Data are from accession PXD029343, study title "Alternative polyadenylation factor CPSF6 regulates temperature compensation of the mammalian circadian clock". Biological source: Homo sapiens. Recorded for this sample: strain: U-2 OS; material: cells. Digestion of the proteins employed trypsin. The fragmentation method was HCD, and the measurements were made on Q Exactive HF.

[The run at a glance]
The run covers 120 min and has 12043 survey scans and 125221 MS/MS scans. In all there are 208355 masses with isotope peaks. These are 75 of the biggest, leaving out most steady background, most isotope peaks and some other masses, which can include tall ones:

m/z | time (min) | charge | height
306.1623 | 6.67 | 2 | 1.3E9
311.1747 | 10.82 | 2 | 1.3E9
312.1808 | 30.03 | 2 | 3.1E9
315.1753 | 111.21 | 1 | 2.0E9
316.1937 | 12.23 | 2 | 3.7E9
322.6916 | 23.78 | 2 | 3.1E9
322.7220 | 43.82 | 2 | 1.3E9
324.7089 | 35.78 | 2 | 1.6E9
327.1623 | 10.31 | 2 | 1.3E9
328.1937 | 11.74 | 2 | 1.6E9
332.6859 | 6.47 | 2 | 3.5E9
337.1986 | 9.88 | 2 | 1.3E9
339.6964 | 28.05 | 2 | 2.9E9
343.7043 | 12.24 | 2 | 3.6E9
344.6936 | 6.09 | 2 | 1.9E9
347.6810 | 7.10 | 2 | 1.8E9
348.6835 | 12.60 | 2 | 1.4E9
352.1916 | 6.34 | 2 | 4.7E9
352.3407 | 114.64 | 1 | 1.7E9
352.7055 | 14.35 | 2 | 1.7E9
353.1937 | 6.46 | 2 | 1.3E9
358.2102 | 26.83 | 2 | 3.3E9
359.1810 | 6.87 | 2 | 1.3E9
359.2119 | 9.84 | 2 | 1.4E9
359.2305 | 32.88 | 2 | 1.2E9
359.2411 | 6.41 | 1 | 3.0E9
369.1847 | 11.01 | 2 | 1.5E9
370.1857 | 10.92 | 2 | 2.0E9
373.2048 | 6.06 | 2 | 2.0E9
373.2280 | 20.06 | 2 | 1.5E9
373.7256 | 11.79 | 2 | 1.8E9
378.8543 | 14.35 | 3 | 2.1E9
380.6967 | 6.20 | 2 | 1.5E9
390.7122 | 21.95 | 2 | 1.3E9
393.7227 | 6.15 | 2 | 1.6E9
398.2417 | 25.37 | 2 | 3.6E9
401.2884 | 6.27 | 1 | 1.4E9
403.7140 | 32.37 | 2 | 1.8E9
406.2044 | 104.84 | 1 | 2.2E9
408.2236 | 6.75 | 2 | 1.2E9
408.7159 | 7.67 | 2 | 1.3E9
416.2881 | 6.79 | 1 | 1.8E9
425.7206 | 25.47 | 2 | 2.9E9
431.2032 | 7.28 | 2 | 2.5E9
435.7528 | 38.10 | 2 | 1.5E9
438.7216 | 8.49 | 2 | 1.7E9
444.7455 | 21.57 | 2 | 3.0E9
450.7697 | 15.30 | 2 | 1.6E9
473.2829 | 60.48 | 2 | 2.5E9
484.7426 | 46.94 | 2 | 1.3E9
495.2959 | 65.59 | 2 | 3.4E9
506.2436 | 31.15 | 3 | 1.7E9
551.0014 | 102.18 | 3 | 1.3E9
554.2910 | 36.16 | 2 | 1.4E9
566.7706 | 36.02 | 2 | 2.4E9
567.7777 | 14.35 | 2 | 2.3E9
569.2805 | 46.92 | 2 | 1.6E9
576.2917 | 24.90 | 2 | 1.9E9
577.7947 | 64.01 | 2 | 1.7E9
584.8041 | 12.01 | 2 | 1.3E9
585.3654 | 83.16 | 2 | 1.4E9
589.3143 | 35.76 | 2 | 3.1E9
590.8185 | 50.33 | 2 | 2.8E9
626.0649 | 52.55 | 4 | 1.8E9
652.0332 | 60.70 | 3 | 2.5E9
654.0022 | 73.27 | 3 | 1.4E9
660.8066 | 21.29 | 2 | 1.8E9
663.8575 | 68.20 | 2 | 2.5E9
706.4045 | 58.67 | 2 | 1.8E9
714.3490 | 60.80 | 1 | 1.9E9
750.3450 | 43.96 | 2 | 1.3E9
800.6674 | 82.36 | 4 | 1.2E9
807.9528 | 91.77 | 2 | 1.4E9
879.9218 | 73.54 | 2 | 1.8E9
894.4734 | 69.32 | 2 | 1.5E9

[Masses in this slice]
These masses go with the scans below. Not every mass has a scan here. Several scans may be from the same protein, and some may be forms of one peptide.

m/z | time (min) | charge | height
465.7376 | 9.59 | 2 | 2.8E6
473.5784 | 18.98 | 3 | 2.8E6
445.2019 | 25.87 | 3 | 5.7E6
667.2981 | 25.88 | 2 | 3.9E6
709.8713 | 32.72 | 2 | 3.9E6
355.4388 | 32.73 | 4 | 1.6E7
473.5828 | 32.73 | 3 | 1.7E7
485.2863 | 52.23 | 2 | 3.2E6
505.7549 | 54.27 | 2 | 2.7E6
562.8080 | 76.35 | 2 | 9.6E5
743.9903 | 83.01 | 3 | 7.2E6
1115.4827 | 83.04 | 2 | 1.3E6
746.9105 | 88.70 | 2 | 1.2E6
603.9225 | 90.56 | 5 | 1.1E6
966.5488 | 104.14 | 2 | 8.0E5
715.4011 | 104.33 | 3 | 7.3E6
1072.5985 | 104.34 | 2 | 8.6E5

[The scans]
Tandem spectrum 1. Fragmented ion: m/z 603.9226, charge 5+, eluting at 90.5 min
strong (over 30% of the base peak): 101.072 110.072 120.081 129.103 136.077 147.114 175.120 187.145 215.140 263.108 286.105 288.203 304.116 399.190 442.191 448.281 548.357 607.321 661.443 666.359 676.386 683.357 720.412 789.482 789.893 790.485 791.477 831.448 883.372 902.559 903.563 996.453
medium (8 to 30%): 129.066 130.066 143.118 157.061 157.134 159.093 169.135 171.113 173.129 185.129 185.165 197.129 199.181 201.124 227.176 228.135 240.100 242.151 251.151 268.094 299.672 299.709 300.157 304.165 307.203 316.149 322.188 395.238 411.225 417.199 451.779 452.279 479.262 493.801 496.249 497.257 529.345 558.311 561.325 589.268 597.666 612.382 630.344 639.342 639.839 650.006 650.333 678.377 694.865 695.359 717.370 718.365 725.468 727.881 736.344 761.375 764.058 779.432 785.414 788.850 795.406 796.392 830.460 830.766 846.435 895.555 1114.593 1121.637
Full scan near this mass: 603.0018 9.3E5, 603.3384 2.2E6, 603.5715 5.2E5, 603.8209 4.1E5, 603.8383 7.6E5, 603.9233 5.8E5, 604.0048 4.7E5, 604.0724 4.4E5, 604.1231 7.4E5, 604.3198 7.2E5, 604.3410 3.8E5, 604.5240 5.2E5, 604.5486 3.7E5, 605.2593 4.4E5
Hits:
#1 LGVQQSLGWVHYM[Oxidation]IHEPEPHILLFR 90%
From: Cyclin-dependent kinases regulatory subunit 2 (CKS2, P33552)
Interpreted peaks: 101.072 is Imm-Q; 110.072 is Imm-H; 120.081 is Imm-F; 136.077 is Imm-Y; 143.118 is a2; 159.093 is Imm-W; 171.113 is b2; 175.120 is y1; 322.188 is y2; 448.281 is y7++; 548.357 is y4; 561.325 is y9++; 650.006 is y15+++; 661.443 is y5; 764.058 is y18+++; 830.766 is y20+++; 895.555 is y7

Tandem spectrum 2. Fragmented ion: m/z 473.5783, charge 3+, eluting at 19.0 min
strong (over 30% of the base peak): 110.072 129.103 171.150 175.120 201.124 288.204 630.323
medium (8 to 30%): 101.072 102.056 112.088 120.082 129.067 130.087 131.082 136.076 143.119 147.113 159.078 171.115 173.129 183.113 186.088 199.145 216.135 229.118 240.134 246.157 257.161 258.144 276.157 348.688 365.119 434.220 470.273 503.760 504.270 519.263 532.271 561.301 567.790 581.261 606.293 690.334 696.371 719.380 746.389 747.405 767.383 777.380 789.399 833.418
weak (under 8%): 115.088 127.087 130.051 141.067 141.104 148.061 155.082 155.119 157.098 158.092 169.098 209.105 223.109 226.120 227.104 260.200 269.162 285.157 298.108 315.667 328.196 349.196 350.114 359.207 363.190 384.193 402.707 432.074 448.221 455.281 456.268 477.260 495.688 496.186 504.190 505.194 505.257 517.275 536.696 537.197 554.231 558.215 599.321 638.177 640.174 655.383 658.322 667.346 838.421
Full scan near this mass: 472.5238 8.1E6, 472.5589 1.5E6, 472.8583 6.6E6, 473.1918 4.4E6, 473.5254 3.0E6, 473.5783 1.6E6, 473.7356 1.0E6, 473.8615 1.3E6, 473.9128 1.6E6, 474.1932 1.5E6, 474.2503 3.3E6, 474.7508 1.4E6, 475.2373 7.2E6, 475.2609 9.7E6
Hits:
#1 GAGVAGPAAHPGVSDR 99%
From: Glucoside xylosyltransferase 1 (GXYLT1, Q4G148)
Interpreted peaks: 101.072 is a2; 110.072 is Imm-H; 112.088 is Imm-R-NH3; 129.067 is b2; 158.092 is a3; 175.120 is y1; 186.088 is b3; 226.120 is internal AGP; 240.134 is internal PAA; 257.161 is a4; 285.157 is b4; 315.667 is y6++; 384.193 is y7++; 503.760 is y10++; 532.271 is y11++; 567.790 is y12++; 630.323 is y6; 767.383 is y7; 789.399 is b10; 838.421 is y8

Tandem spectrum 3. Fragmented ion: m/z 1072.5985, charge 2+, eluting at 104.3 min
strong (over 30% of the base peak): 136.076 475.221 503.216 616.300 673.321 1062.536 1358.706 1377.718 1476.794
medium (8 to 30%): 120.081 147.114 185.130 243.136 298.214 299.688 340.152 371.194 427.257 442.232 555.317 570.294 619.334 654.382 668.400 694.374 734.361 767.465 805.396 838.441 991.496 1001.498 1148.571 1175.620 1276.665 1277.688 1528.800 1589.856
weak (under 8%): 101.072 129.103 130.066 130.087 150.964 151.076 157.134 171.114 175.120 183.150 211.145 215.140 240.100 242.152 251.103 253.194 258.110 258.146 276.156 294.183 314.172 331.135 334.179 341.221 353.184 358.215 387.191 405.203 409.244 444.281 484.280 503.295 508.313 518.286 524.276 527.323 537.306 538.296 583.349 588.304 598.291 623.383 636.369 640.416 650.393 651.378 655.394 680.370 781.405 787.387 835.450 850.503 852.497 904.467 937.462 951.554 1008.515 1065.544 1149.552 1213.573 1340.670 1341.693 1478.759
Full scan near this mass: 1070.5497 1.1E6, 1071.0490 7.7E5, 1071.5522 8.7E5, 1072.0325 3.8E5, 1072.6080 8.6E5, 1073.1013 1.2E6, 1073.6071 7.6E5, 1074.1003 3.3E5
Hits:
#1 LALEQLVTTIASVADTIEEK 99%
From: Ran-binding protein 6 (RANBP6, O60518)
Interpreted peaks: 101.072 is Imm-Q; 129.103 is y1-H2O; 130.087 is y1-NH3; 147.114 is y1; 157.134 is a2; 185.130 is b2; 258.146 is y2-H2O; 276.156 is y2; 298.214 is b3; 314.172 is internal ALE; 341.221 is internal QLV; 353.184 is internal LEQ-H2O; 371.194 is internal LEQ; 387.191 is y3-H2O; 405.203 is y3; 409.244 is b4-H2O; 427.257 is b4; 442.232 is internal ALEQ; 484.280 is internal LEQL; 518.286 is y4; 527.323 is a5; 537.306 is b5-H2O; 538.296 is b5-NH3; 555.317 is b5; 619.334 is y5; 650.393 is b6-H2O; 651.378 is b6-NH3; 668.400 is b6; 734.361 is y6; 767.465 is b7; 787.387 is y7-H2O; 805.396 is y7; 850.503 is b8-H2O; 904.467 is y8; 951.554 is b9-H2O; 991.496 is y9; 1062.536 is y10; 1175.620 is y11; 1276.665 is y12; 1377.718 is y13; 1476.794 is y14; 1589.856 is y15

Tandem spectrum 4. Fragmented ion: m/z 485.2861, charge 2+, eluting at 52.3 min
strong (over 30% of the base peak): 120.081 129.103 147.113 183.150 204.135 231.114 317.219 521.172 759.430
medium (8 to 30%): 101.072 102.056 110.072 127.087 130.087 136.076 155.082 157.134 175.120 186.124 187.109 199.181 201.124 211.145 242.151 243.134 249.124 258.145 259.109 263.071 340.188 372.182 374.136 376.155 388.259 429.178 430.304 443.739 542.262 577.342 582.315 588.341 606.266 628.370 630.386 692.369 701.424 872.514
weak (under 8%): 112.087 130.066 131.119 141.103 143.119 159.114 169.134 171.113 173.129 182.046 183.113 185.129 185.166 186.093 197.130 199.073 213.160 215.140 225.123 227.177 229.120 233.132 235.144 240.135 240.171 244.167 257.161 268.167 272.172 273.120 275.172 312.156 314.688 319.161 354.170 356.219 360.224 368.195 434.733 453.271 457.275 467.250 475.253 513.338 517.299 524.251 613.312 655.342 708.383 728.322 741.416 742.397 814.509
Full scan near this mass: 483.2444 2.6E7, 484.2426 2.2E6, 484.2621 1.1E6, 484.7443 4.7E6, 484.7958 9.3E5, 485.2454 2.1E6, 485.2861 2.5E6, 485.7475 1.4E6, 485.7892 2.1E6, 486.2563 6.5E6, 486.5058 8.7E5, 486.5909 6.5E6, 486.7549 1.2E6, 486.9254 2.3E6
Hits:
#1 PLELELQK 99%
From: Glucoside xylosyltransferase 1 (GXYLT1, Q4G148)
Interpreted peaks: 101.072 is Imm-Q; 102.056 is Imm-E; 129.103 is y1-H2O; 130.087 is y1-NH3; 147.113 is y1; 183.150 is a2; 211.145 is b2; 257.161 is y2-H2O; 258.145 is y2-NH3; 275.172 is y2; 340.188 is b3; 356.219 is internal LEL; 388.259 is y3; 453.271 is b4; 517.299 is y4; 582.315 is b5; 630.386 is y5; 741.416 is y6-H2O; 742.397 is y6-NH3; 759.430 is y6; 872.514 is y7

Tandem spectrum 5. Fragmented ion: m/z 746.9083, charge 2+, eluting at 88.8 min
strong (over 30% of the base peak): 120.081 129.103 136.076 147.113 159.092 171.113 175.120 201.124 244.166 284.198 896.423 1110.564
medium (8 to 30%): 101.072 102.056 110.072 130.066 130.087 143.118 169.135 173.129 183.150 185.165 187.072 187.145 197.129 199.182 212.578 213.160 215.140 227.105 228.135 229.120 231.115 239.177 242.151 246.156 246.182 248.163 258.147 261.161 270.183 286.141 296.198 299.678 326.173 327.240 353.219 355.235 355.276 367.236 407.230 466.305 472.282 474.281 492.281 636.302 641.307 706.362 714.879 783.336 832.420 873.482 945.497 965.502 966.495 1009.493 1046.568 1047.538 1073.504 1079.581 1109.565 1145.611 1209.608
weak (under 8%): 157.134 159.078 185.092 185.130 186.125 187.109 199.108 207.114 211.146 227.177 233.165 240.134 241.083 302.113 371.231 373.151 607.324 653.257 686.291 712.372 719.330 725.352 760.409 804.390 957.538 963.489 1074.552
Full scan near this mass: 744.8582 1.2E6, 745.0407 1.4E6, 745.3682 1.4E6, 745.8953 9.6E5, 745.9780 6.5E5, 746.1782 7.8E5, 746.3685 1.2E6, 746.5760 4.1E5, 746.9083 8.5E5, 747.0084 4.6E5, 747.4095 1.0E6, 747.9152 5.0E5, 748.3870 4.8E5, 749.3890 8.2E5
Hits:
#1 IGIVTILM[Oxidation]NDYPK 99%
From: Signal peptidase complex catalytic subunit SEC11A (SEC11A, P67812)
Interpreted peaks: 129.103 is y1-H2O; 130.087 is y1-NH3; 136.076 is Imm-Y; 143.118 is a2; 147.113 is y1; 171.113 is b2; 244.166 is y2; 270.183 is internal GIV; 284.198 is b3; 371.231 is internal GIVT; 407.230 is y3; 466.305 is b5-H2O; 636.302 is y5; 783.336 is y6; 832.420 is y7-CH4SO; 896.423 is y7; 1110.564 is y9

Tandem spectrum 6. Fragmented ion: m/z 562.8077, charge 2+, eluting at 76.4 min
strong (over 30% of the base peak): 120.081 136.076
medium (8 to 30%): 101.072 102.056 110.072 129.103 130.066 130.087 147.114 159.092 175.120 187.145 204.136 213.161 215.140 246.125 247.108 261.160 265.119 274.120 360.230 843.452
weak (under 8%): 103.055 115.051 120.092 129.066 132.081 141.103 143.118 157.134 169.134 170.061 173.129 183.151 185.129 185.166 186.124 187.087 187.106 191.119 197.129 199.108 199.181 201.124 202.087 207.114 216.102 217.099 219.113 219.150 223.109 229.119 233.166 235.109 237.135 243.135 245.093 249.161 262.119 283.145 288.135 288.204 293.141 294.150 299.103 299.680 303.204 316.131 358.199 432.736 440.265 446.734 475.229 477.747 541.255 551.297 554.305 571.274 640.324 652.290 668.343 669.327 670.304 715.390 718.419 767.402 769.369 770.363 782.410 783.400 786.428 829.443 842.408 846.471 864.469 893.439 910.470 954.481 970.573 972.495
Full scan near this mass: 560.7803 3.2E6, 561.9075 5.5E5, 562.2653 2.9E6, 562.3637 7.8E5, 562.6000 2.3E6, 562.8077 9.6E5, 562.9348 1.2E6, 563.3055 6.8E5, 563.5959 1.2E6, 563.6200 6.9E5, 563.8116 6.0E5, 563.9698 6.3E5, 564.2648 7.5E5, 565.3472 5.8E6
Hits:
#1 TLQLDFLM[Oxidation]K 85%
#2 none of these 15%
From: Dynactin subunit 6 (DCTN6, O00399)
Interpreted peaks: 101.072 is Imm-Q; 120.081 is Imm-F; 129.103 is y1-H2O; 130.087 is y1-NH3; 147.114 is y1; 187.145 is a2; 197.129 is b2-H2O; 215.140 is b2; 294.150 is y2; 446.734 is y7-H2O++; 554.305 is y4; 669.327 is y5; 718.419 is y6-CH4SO; 782.410 is y6; 846.471 is y7-CH4SO; 893.439 is y7-NH3; 910.470 is y7

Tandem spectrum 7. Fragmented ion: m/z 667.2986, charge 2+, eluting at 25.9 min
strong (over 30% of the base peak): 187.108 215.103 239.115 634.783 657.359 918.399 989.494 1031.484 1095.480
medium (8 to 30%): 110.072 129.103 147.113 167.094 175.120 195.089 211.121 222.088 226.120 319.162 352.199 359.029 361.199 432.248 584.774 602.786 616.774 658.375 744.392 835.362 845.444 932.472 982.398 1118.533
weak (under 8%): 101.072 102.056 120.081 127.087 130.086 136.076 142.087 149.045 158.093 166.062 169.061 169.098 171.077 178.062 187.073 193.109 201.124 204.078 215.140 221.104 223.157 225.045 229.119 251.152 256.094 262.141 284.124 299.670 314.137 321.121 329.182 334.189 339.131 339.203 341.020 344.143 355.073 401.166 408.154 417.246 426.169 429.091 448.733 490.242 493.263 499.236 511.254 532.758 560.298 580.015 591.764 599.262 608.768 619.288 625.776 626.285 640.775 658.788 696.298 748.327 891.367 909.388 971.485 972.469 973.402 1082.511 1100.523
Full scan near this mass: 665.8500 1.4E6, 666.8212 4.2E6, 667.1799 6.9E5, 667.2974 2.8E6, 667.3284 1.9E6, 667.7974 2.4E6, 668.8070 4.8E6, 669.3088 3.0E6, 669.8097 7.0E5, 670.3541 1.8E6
Hits:
#1 THLM[Oxidation]SEEEWR 99%
From: Cyclin-dependent kinases regulatory subunit 2 (CKS2, P33552)
Interpreted peaks: 102.056 is Imm-E; 110.072 is Imm-H; 158.093 is y1-NH3; 175.120 is y1; 211.121 is a2; 221.104 is b2-H2O; 239.115 is b2; 334.189 is b3-H2O; 352.199 is b3; 361.199 is y2; 490.242 is y3; 499.236 is b4; 584.774 is y9-CH4SO++; 616.774 is y9++; 619.288 is y4; 658.788 is p-NH3++; 748.327 is y5; 835.362 is y6; 918.399 is y7-CH4SO; 973.402 is b8; 982.398 is y7; 1031.484 is y8-CH4SO; 1095.480 is y8

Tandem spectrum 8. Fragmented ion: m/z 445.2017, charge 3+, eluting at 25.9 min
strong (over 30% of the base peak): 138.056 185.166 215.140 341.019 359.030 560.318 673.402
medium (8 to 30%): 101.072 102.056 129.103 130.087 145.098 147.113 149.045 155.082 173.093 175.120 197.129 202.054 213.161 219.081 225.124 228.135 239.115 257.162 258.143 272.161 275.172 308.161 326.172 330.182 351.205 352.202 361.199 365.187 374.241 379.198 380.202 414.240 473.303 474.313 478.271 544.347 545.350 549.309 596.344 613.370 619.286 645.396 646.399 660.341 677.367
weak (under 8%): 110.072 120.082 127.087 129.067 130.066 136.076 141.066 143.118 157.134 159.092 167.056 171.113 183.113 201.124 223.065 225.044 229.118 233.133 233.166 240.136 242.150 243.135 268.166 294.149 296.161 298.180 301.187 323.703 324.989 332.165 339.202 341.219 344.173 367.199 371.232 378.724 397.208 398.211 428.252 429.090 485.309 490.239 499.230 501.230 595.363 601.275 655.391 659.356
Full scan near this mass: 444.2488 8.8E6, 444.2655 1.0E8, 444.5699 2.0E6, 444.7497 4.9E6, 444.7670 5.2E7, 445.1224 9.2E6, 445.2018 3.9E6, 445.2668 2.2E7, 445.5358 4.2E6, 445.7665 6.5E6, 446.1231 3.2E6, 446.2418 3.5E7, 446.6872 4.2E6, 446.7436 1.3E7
Same neutral mass as scan 7, in a different charge state and at about the same time. Recurring here: scan 7's b2, b3, y1, y2, y3 and y4.
Hits:
#1 THLM[Oxidation]SEEEWR 90%
From: Cyclin-dependent kinases regulatory subunit 2 (CKS2, P33552)
Interpreted peaks: 102.056 is Imm-E; 110.072 is Imm-H; 159.092 is Imm-W; 175.120 is y1; 239.115 is b2; 344.173 is y2-NH3; 352.202 is b3; 361.199 is y2; 490.239 is y3; 601.275 is y4-H2O; 619.286 is y4

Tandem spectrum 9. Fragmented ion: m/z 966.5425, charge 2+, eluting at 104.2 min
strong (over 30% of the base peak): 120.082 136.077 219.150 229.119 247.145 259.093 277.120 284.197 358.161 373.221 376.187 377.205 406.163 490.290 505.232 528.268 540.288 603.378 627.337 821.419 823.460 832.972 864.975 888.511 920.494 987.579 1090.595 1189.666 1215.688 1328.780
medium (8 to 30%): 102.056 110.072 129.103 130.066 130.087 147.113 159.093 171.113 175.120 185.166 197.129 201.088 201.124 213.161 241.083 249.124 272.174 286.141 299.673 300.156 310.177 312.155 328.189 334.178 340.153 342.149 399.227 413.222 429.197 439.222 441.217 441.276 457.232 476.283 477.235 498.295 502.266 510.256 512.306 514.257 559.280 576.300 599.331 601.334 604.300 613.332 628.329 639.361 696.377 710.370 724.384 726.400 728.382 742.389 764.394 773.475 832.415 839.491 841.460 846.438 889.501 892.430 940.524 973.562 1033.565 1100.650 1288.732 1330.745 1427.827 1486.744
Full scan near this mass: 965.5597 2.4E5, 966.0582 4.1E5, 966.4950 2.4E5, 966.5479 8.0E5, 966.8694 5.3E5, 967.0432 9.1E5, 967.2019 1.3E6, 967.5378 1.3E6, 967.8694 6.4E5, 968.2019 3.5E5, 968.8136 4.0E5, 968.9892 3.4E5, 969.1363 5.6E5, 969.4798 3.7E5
Hits:
#1 VFEEVLDLVDAVILTEK 99%
From: Major vault protein (MVP, Q14764)
Interpreted peaks: 102.056 is Imm-E; 120.082 is Imm-F; 129.103 is y1-H2O; 130.087 is y1-NH3; 147.113 is y1; 219.150 is a2; 247.145 is b2; 284.197 is internal AVI; 286.141 is internal VDA; 328.189 is internal VLD; 340.153 is internal EEV-H2O; 358.161 is internal EEV; 376.187 is b3; 377.205 is y3; 399.227 is internal LVDA; 406.163 is internal FEE; 441.276 is internal VLDL; 457.232 is internal EVLD; 477.235 is a4; 490.290 is y4; 505.232 is b4; 603.378 is y5; 604.300 is b5; 773.475 is y7; 832.415 is b7; 888.511 is y8; 987.579 is y9; 1100.650 is y10; 1215.688 is y11; 1328.780 is y12; 1427.827 is y13

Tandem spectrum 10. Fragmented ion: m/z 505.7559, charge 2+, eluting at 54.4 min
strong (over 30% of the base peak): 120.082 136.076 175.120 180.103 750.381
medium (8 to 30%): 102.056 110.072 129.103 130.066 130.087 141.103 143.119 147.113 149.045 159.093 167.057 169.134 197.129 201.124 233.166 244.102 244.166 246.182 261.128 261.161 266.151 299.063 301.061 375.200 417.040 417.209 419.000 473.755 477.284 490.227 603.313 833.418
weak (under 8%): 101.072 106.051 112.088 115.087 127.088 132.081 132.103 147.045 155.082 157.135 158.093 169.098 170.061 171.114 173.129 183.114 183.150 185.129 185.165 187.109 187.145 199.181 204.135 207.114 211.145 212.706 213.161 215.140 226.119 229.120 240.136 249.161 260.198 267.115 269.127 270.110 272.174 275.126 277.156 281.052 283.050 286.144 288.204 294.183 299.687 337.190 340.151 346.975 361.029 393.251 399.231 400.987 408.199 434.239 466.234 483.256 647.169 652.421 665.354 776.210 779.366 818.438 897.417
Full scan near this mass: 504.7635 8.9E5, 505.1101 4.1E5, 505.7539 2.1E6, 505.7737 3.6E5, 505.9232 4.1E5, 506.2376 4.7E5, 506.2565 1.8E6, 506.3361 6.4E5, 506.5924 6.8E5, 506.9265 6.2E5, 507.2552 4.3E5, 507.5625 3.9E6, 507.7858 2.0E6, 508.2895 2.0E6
Hits:
#1 LM[Oxidation]FLDAER 99%
From: Mechanosensitive cation channel TMEM63B (TMEM63B, Q5T3F8)
Interpreted peaks: 102.056 is Imm-E; 112.088 is Imm-R-NH3; 120.082 is Imm-F; 158.093 is y1-NH3; 175.120 is y1; 197.129 is b2-CH4SO; 261.128 is b2; 375.200 is y3; 408.199 is b3; 473.755 is p-CH4SO++; 490.227 is y4; 603.313 is y5; 750.381 is y6; 833.418 is y7-CH4SO; 897.417 is y7

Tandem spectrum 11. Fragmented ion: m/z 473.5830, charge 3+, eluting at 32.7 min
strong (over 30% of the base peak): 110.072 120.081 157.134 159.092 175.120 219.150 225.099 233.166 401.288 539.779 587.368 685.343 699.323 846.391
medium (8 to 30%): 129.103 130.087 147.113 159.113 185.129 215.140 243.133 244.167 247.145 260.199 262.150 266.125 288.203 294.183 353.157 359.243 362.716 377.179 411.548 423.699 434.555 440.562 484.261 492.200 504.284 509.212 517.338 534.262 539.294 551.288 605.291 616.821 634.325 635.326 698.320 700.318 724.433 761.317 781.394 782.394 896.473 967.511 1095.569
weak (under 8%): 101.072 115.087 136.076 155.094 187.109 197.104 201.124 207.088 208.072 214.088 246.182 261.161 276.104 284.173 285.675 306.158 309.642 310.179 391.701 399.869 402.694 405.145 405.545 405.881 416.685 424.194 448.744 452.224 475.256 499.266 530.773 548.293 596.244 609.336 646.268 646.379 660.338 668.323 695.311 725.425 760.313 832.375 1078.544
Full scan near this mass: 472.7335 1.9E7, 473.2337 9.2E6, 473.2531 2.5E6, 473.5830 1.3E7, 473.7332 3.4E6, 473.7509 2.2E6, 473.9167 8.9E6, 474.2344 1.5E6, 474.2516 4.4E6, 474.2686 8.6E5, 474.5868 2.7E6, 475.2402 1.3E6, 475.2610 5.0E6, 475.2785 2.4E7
Hits:
#1 VSHQAGDHWLIR 99%
From: Major vault protein (MVP, Q14764)
Interpreted peaks: 101.072 is Imm-Q; 110.072 is Imm-H; 159.092 is Imm-W; 159.113 is a2; 175.120 is y1; 187.109 is b2; 285.675 is y4-NH3++; 288.203 is y2; 294.183 is y4++; 306.158 is b3-H2O; 353.157 is internal SHQ; 362.716 is y5++; 401.288 is y3; 411.548 is y10+++; 416.685 is b8++; 424.194 is internal SHQA; 440.562 is y11+++; 448.744 is y7++; 452.224 is b4; 475.256 is y8-H2O++; 484.261 is y8++; 539.779 is y9-NH3++; 548.293 is y9++; 587.368 is y4; 616.821 is y10++; 660.338 is y11++; 695.311 is b7; 724.433 is y5; 832.375 is b8; 896.473 is y7; 967.511 is y8; 1078.544 is y9-NH3; 1095.569 is y9

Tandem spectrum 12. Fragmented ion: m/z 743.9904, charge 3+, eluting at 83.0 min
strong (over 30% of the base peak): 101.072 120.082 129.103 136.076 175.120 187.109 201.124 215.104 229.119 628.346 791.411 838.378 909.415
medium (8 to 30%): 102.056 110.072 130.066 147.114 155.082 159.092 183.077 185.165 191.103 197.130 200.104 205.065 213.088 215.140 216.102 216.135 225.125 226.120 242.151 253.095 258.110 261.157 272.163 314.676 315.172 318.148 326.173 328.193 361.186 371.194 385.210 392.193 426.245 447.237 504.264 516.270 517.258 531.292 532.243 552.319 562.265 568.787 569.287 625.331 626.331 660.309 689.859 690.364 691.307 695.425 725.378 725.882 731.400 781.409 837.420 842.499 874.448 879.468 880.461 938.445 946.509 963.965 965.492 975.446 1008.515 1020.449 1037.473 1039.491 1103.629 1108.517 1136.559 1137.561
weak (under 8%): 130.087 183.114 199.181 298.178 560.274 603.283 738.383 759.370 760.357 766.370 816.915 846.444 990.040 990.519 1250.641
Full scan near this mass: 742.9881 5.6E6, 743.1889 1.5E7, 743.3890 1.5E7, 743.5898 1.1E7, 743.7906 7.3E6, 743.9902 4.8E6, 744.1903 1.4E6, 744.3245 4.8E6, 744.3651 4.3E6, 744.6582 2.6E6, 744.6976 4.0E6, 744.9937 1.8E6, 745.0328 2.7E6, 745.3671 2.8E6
Hits:
#1 DVLGM[Oxidation]AQDEM[Oxidation]AQAFEDWNK 99%
From: 6-phosphogluconate dehydrogenase, decarboxylating (PGD, P52209)
Interpreted peaks: 101.072 is Imm-Q; 102.056 is Imm-E; 120.082 is Imm-F; 129.103 is y1-H2O; 130.087 is y1-NH3; 147.114 is y1; 159.092 is Imm-W; 187.109 is a2; 215.104 is b2; 261.157 is y2; 318.148 is internal LGM[Oxidation]; 385.210 is b4; 447.237 is y3; 532.243 is b5; 562.265 is y4; 603.283 is b6; 691.307 is y5; 838.378 is y6; 909.415 is y7; 1020.449 is y8-NH3; 1037.473 is y8; 1108.517 is y9
Probably mixed in: DLYANTVLSGGTTM[Oxidation]YPGIADR (3+), giving 175.120 is y1; 229.119 is b2; 361.186 is y3; 531.292 is y5; 628.346 is y6; 791.411 is y7; 938.445 is y8; 1039.491 is y9

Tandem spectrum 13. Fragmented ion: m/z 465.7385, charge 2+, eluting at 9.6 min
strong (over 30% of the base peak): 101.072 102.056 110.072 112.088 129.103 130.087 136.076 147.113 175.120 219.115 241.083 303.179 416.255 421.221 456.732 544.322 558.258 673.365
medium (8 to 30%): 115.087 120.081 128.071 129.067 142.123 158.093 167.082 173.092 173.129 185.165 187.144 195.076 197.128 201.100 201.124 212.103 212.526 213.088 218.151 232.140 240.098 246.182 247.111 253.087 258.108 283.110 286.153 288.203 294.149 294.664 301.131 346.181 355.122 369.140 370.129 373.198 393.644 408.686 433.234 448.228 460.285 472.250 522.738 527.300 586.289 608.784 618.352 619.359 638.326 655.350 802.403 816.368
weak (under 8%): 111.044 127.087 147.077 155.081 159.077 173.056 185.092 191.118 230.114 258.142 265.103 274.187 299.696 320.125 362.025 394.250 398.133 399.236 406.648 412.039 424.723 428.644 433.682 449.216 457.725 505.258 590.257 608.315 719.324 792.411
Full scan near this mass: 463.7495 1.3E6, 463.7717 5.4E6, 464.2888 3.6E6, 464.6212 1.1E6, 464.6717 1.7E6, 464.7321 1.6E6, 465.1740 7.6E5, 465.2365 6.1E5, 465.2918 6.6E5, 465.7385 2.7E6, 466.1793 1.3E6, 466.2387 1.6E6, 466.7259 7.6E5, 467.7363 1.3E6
Hits:
#1 QEEQLQR 99%
From: Galactosylgalactosylxylosylprotein 3-beta-glucuronosyltransferase 3 (B3GAT3, O94766)
Interpreted peaks: 101.072 is a1; 102.056 is Imm-E; 112.088 is Imm-R-NH3; 158.093 is y1-NH3; 175.120 is y1; 230.114 is a2; 240.098 is b2-H2O; 241.083 is b2-NH3; 258.108 is b2; 286.153 is y2-NH3; 303.179 is y2; 369.140 is b3-H2O; 370.129 is b3-NH3; 399.236 is y3-NH3; 416.255 is y3; 456.732 is p-H2O++; 527.300 is y4-NH3; 544.322 is y4; 655.350 is y5-H2O; 673.365 is y5; 802.403 is y6

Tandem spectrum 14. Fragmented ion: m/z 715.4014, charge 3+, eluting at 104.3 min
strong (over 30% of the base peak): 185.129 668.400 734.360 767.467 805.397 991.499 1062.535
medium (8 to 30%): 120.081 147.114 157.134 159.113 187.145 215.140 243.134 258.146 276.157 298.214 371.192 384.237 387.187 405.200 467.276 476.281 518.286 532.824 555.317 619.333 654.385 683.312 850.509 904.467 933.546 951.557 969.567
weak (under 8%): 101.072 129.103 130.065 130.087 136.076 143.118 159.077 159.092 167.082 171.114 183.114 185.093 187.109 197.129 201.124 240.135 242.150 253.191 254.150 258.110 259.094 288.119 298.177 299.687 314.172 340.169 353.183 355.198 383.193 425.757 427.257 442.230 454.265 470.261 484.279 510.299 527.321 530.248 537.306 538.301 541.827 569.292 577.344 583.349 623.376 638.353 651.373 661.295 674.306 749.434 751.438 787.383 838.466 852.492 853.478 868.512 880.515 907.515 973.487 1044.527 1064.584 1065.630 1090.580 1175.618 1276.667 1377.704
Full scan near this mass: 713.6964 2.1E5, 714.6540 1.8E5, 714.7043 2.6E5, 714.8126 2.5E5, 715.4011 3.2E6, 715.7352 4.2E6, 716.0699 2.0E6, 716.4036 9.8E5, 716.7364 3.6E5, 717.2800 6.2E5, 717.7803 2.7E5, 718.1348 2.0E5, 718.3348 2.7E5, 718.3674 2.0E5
The same neutral mass as scan 3, in a different charge state and at about the same time. The peaks in common include scan 3's y5, y6, y7, y8, y9, y10, y11 and y12.
Hits:
#1 LALEQLVTTIASVADTIEEK 99%
From: Ran-binding protein 6 (RANBP6, O60518)
Interpreted peaks: 101.072 is Imm-Q; 129.103 is y1-H2O; 130.087 is y1-NH3; 143.118 is internal VA-CO; 147.114 is y1; 157.134 is a2; 159.077 is internal AS; 159.113 is internal SV-CO; 171.114 is internal VA; 183.114 is internal VT-H2O; 185.129 is b2; 187.109 is internal SV; 187.145 is internal TI-CO; 197.129 is internal TI-H2O; 201.124 is internal VT; 215.140 is internal TI; 242.150 is internal QL; 243.134 is internal LE; 258.110 is internal EQ; 258.146 is y2-H2O; 259.094 is internal EE; 276.157 is y2; 288.119 is internal ADT; 298.214 is b3; 314.172 is internal ALE; 353.183 is internal LEQ-H2O; 371.192 is internal LEQ; 387.187 is y3-H2O; 405.200 is y3; 427.257 is b4; 442.230 is internal ALEQ; 470.261 is internal EQLV; 484.279 is internal LEQL; 518.286 is y4; 527.321 is a5; 537.306 is b5-H2O; 555.317 is b5; 619.333 is y5; 651.373 is b6-NH3; 668.400 is b6; 734.360 is y6; 767.467 is b7; 787.383 is y7-H2O; 805.397 is y7; 850.509 is b8-H2O; 868.512 is b8; 904.467 is y8; 951.557 is b9-H2O; 969.567 is b9; 973.487 is y9-H2O; 991.499 is y9; 1044.527 is y10-H2O; 1062.535 is y10; 1065.630 is b10-NH3; 1175.618 is y11; 1276.667 is y12

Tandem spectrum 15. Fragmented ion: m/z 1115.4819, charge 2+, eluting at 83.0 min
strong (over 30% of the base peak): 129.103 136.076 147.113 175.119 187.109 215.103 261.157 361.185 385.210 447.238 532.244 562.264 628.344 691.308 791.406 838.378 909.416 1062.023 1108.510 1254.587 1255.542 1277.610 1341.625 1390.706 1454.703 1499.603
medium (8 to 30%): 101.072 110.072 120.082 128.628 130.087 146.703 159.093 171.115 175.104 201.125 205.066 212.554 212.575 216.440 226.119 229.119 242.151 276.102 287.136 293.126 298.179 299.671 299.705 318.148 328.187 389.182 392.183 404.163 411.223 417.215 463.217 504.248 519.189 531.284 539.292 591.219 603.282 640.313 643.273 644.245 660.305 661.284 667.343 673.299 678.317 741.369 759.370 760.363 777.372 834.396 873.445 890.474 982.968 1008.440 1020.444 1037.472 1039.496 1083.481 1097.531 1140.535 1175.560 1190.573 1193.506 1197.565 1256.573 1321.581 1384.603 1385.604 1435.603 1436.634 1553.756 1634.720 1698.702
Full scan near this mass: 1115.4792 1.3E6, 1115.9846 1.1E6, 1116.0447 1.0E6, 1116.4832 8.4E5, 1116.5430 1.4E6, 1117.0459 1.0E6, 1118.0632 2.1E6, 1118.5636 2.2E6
Same neutral mass as scan 12, at another charge and at about the same time. The peaks in common include that scan's y2, y3, y4, y5, y6, y7, y8 and y9.
Hits:
#1 DVLGM[Oxidation]AQDEM[Oxidation]AQAFEDWNK 99%
From: 6-phosphogluconate dehydrogenase, decarboxylating (PGD, P52209)
Interpreted peaks: 101.072 is Imm-Q; 120.082 is Imm-F; 129.103 is y1-H2O; 130.087 is y1-NH3; 147.113 is y1; 159.093 is Imm-W; 187.109 is a2; 215.103 is b2; 261.157 is y2; 276.102 is internal GM[Oxidation]A; 318.148 is internal LGM[Oxidation]; 328.187 is b3; 385.210 is b4; 404.163 is internal GM[Oxidation]AQ; 417.215 is internal VLGM[Oxidation]; 447.238 is y3; 504.248 is a5; 532.244 is b5; 562.264 is y4; 603.282 is b6; 667.343 is b7-CH4SO; 673.299 is y5-H2O; 691.308 is y5; 838.378 is y6; 909.416 is y7; 1008.440 is y17++; 1020.444 is y8-NH3; 1037.472 is y8; 1083.481 is p-CH4SO++; 1108.510 is y9; 1255.542 is y10; 1384.603 is y11; 1385.604 is y11 iso1; 1499.603 is y12; 1634.720 is y14-CH4SO; 1698.702 is y14
Probably mixed in: DLYANTVLSGGTTM[Oxidation]YPGIADR (2+), giving 175.119 is y1; 229.119 is b2; 361.185 is y3; 392.183 is b3; 463.217 is b4; 628.344 is y6; 791.406 is y7; 1039.496 is y9; 1140.535 is y10; 1197.565 is y11; 1254.587 is y12; 1454.703 is y14

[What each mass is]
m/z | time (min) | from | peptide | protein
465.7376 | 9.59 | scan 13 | QEEQLQR | B3GAT3
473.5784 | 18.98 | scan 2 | GAGVAGPAAHPGVSDR | GXYLT1
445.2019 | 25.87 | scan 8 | THLM[Oxidation]SEEEWR | CKS2
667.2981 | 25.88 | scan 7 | THLM[Oxidation]SEEEWR | CKS2
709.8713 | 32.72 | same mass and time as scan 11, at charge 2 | VSHQAGDHWLIR | MVP
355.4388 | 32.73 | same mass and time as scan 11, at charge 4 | VSHQAGDHWLIR | MVP
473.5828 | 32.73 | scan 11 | VSHQAGDHWLIR | MVP
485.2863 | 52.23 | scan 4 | PLELELQK | GXYLT1
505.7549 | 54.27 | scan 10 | LM[Oxidation]FLDAER | TMEM63B
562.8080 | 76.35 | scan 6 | TLQLDFLM[Oxidation]K | DCTN6
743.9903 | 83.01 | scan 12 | DVLGM[Oxidation]AQDEM[Oxidation]AQAFEDWNK | PGD
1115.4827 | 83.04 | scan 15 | DVLGM[Oxidation]AQDEM[Oxidation]AQAFEDWNK | PGD
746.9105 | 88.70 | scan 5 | IGIVTILM[Oxidation]NDYPK | SEC11A
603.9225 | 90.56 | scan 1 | LGVQQSLGWVHYM[Oxidation]IHEPEPHILLFR | CKS2
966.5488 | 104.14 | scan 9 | VFEEVLDLVDAVILTEK | MVP
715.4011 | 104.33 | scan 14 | LALEQLVTTIASVADTIEEK | RANBP6
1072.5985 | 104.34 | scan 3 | LALEQLVTTIASVADTIEEK | RANBP6

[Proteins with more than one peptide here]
- Scans 1, 7 and 8: 2 peptides of Cyclin-dependent kinases regulatory subunit 2 (CKS2, P33552). These scans cover residues 35-44 and 46-70 of its 79 residues.
- Scans 2 and 4: 2 peptides of Glucoside xylosyltransferase 1 (GXYLT1, Q4G148). These scans cover residues 59-74 and 401-408 of its 440 residues.
- Scans 9 and 11: 2 peptides of Major vault protein (MVP, Q14764). These scans cover residues 208-224 and 349-360 of its 893 residues.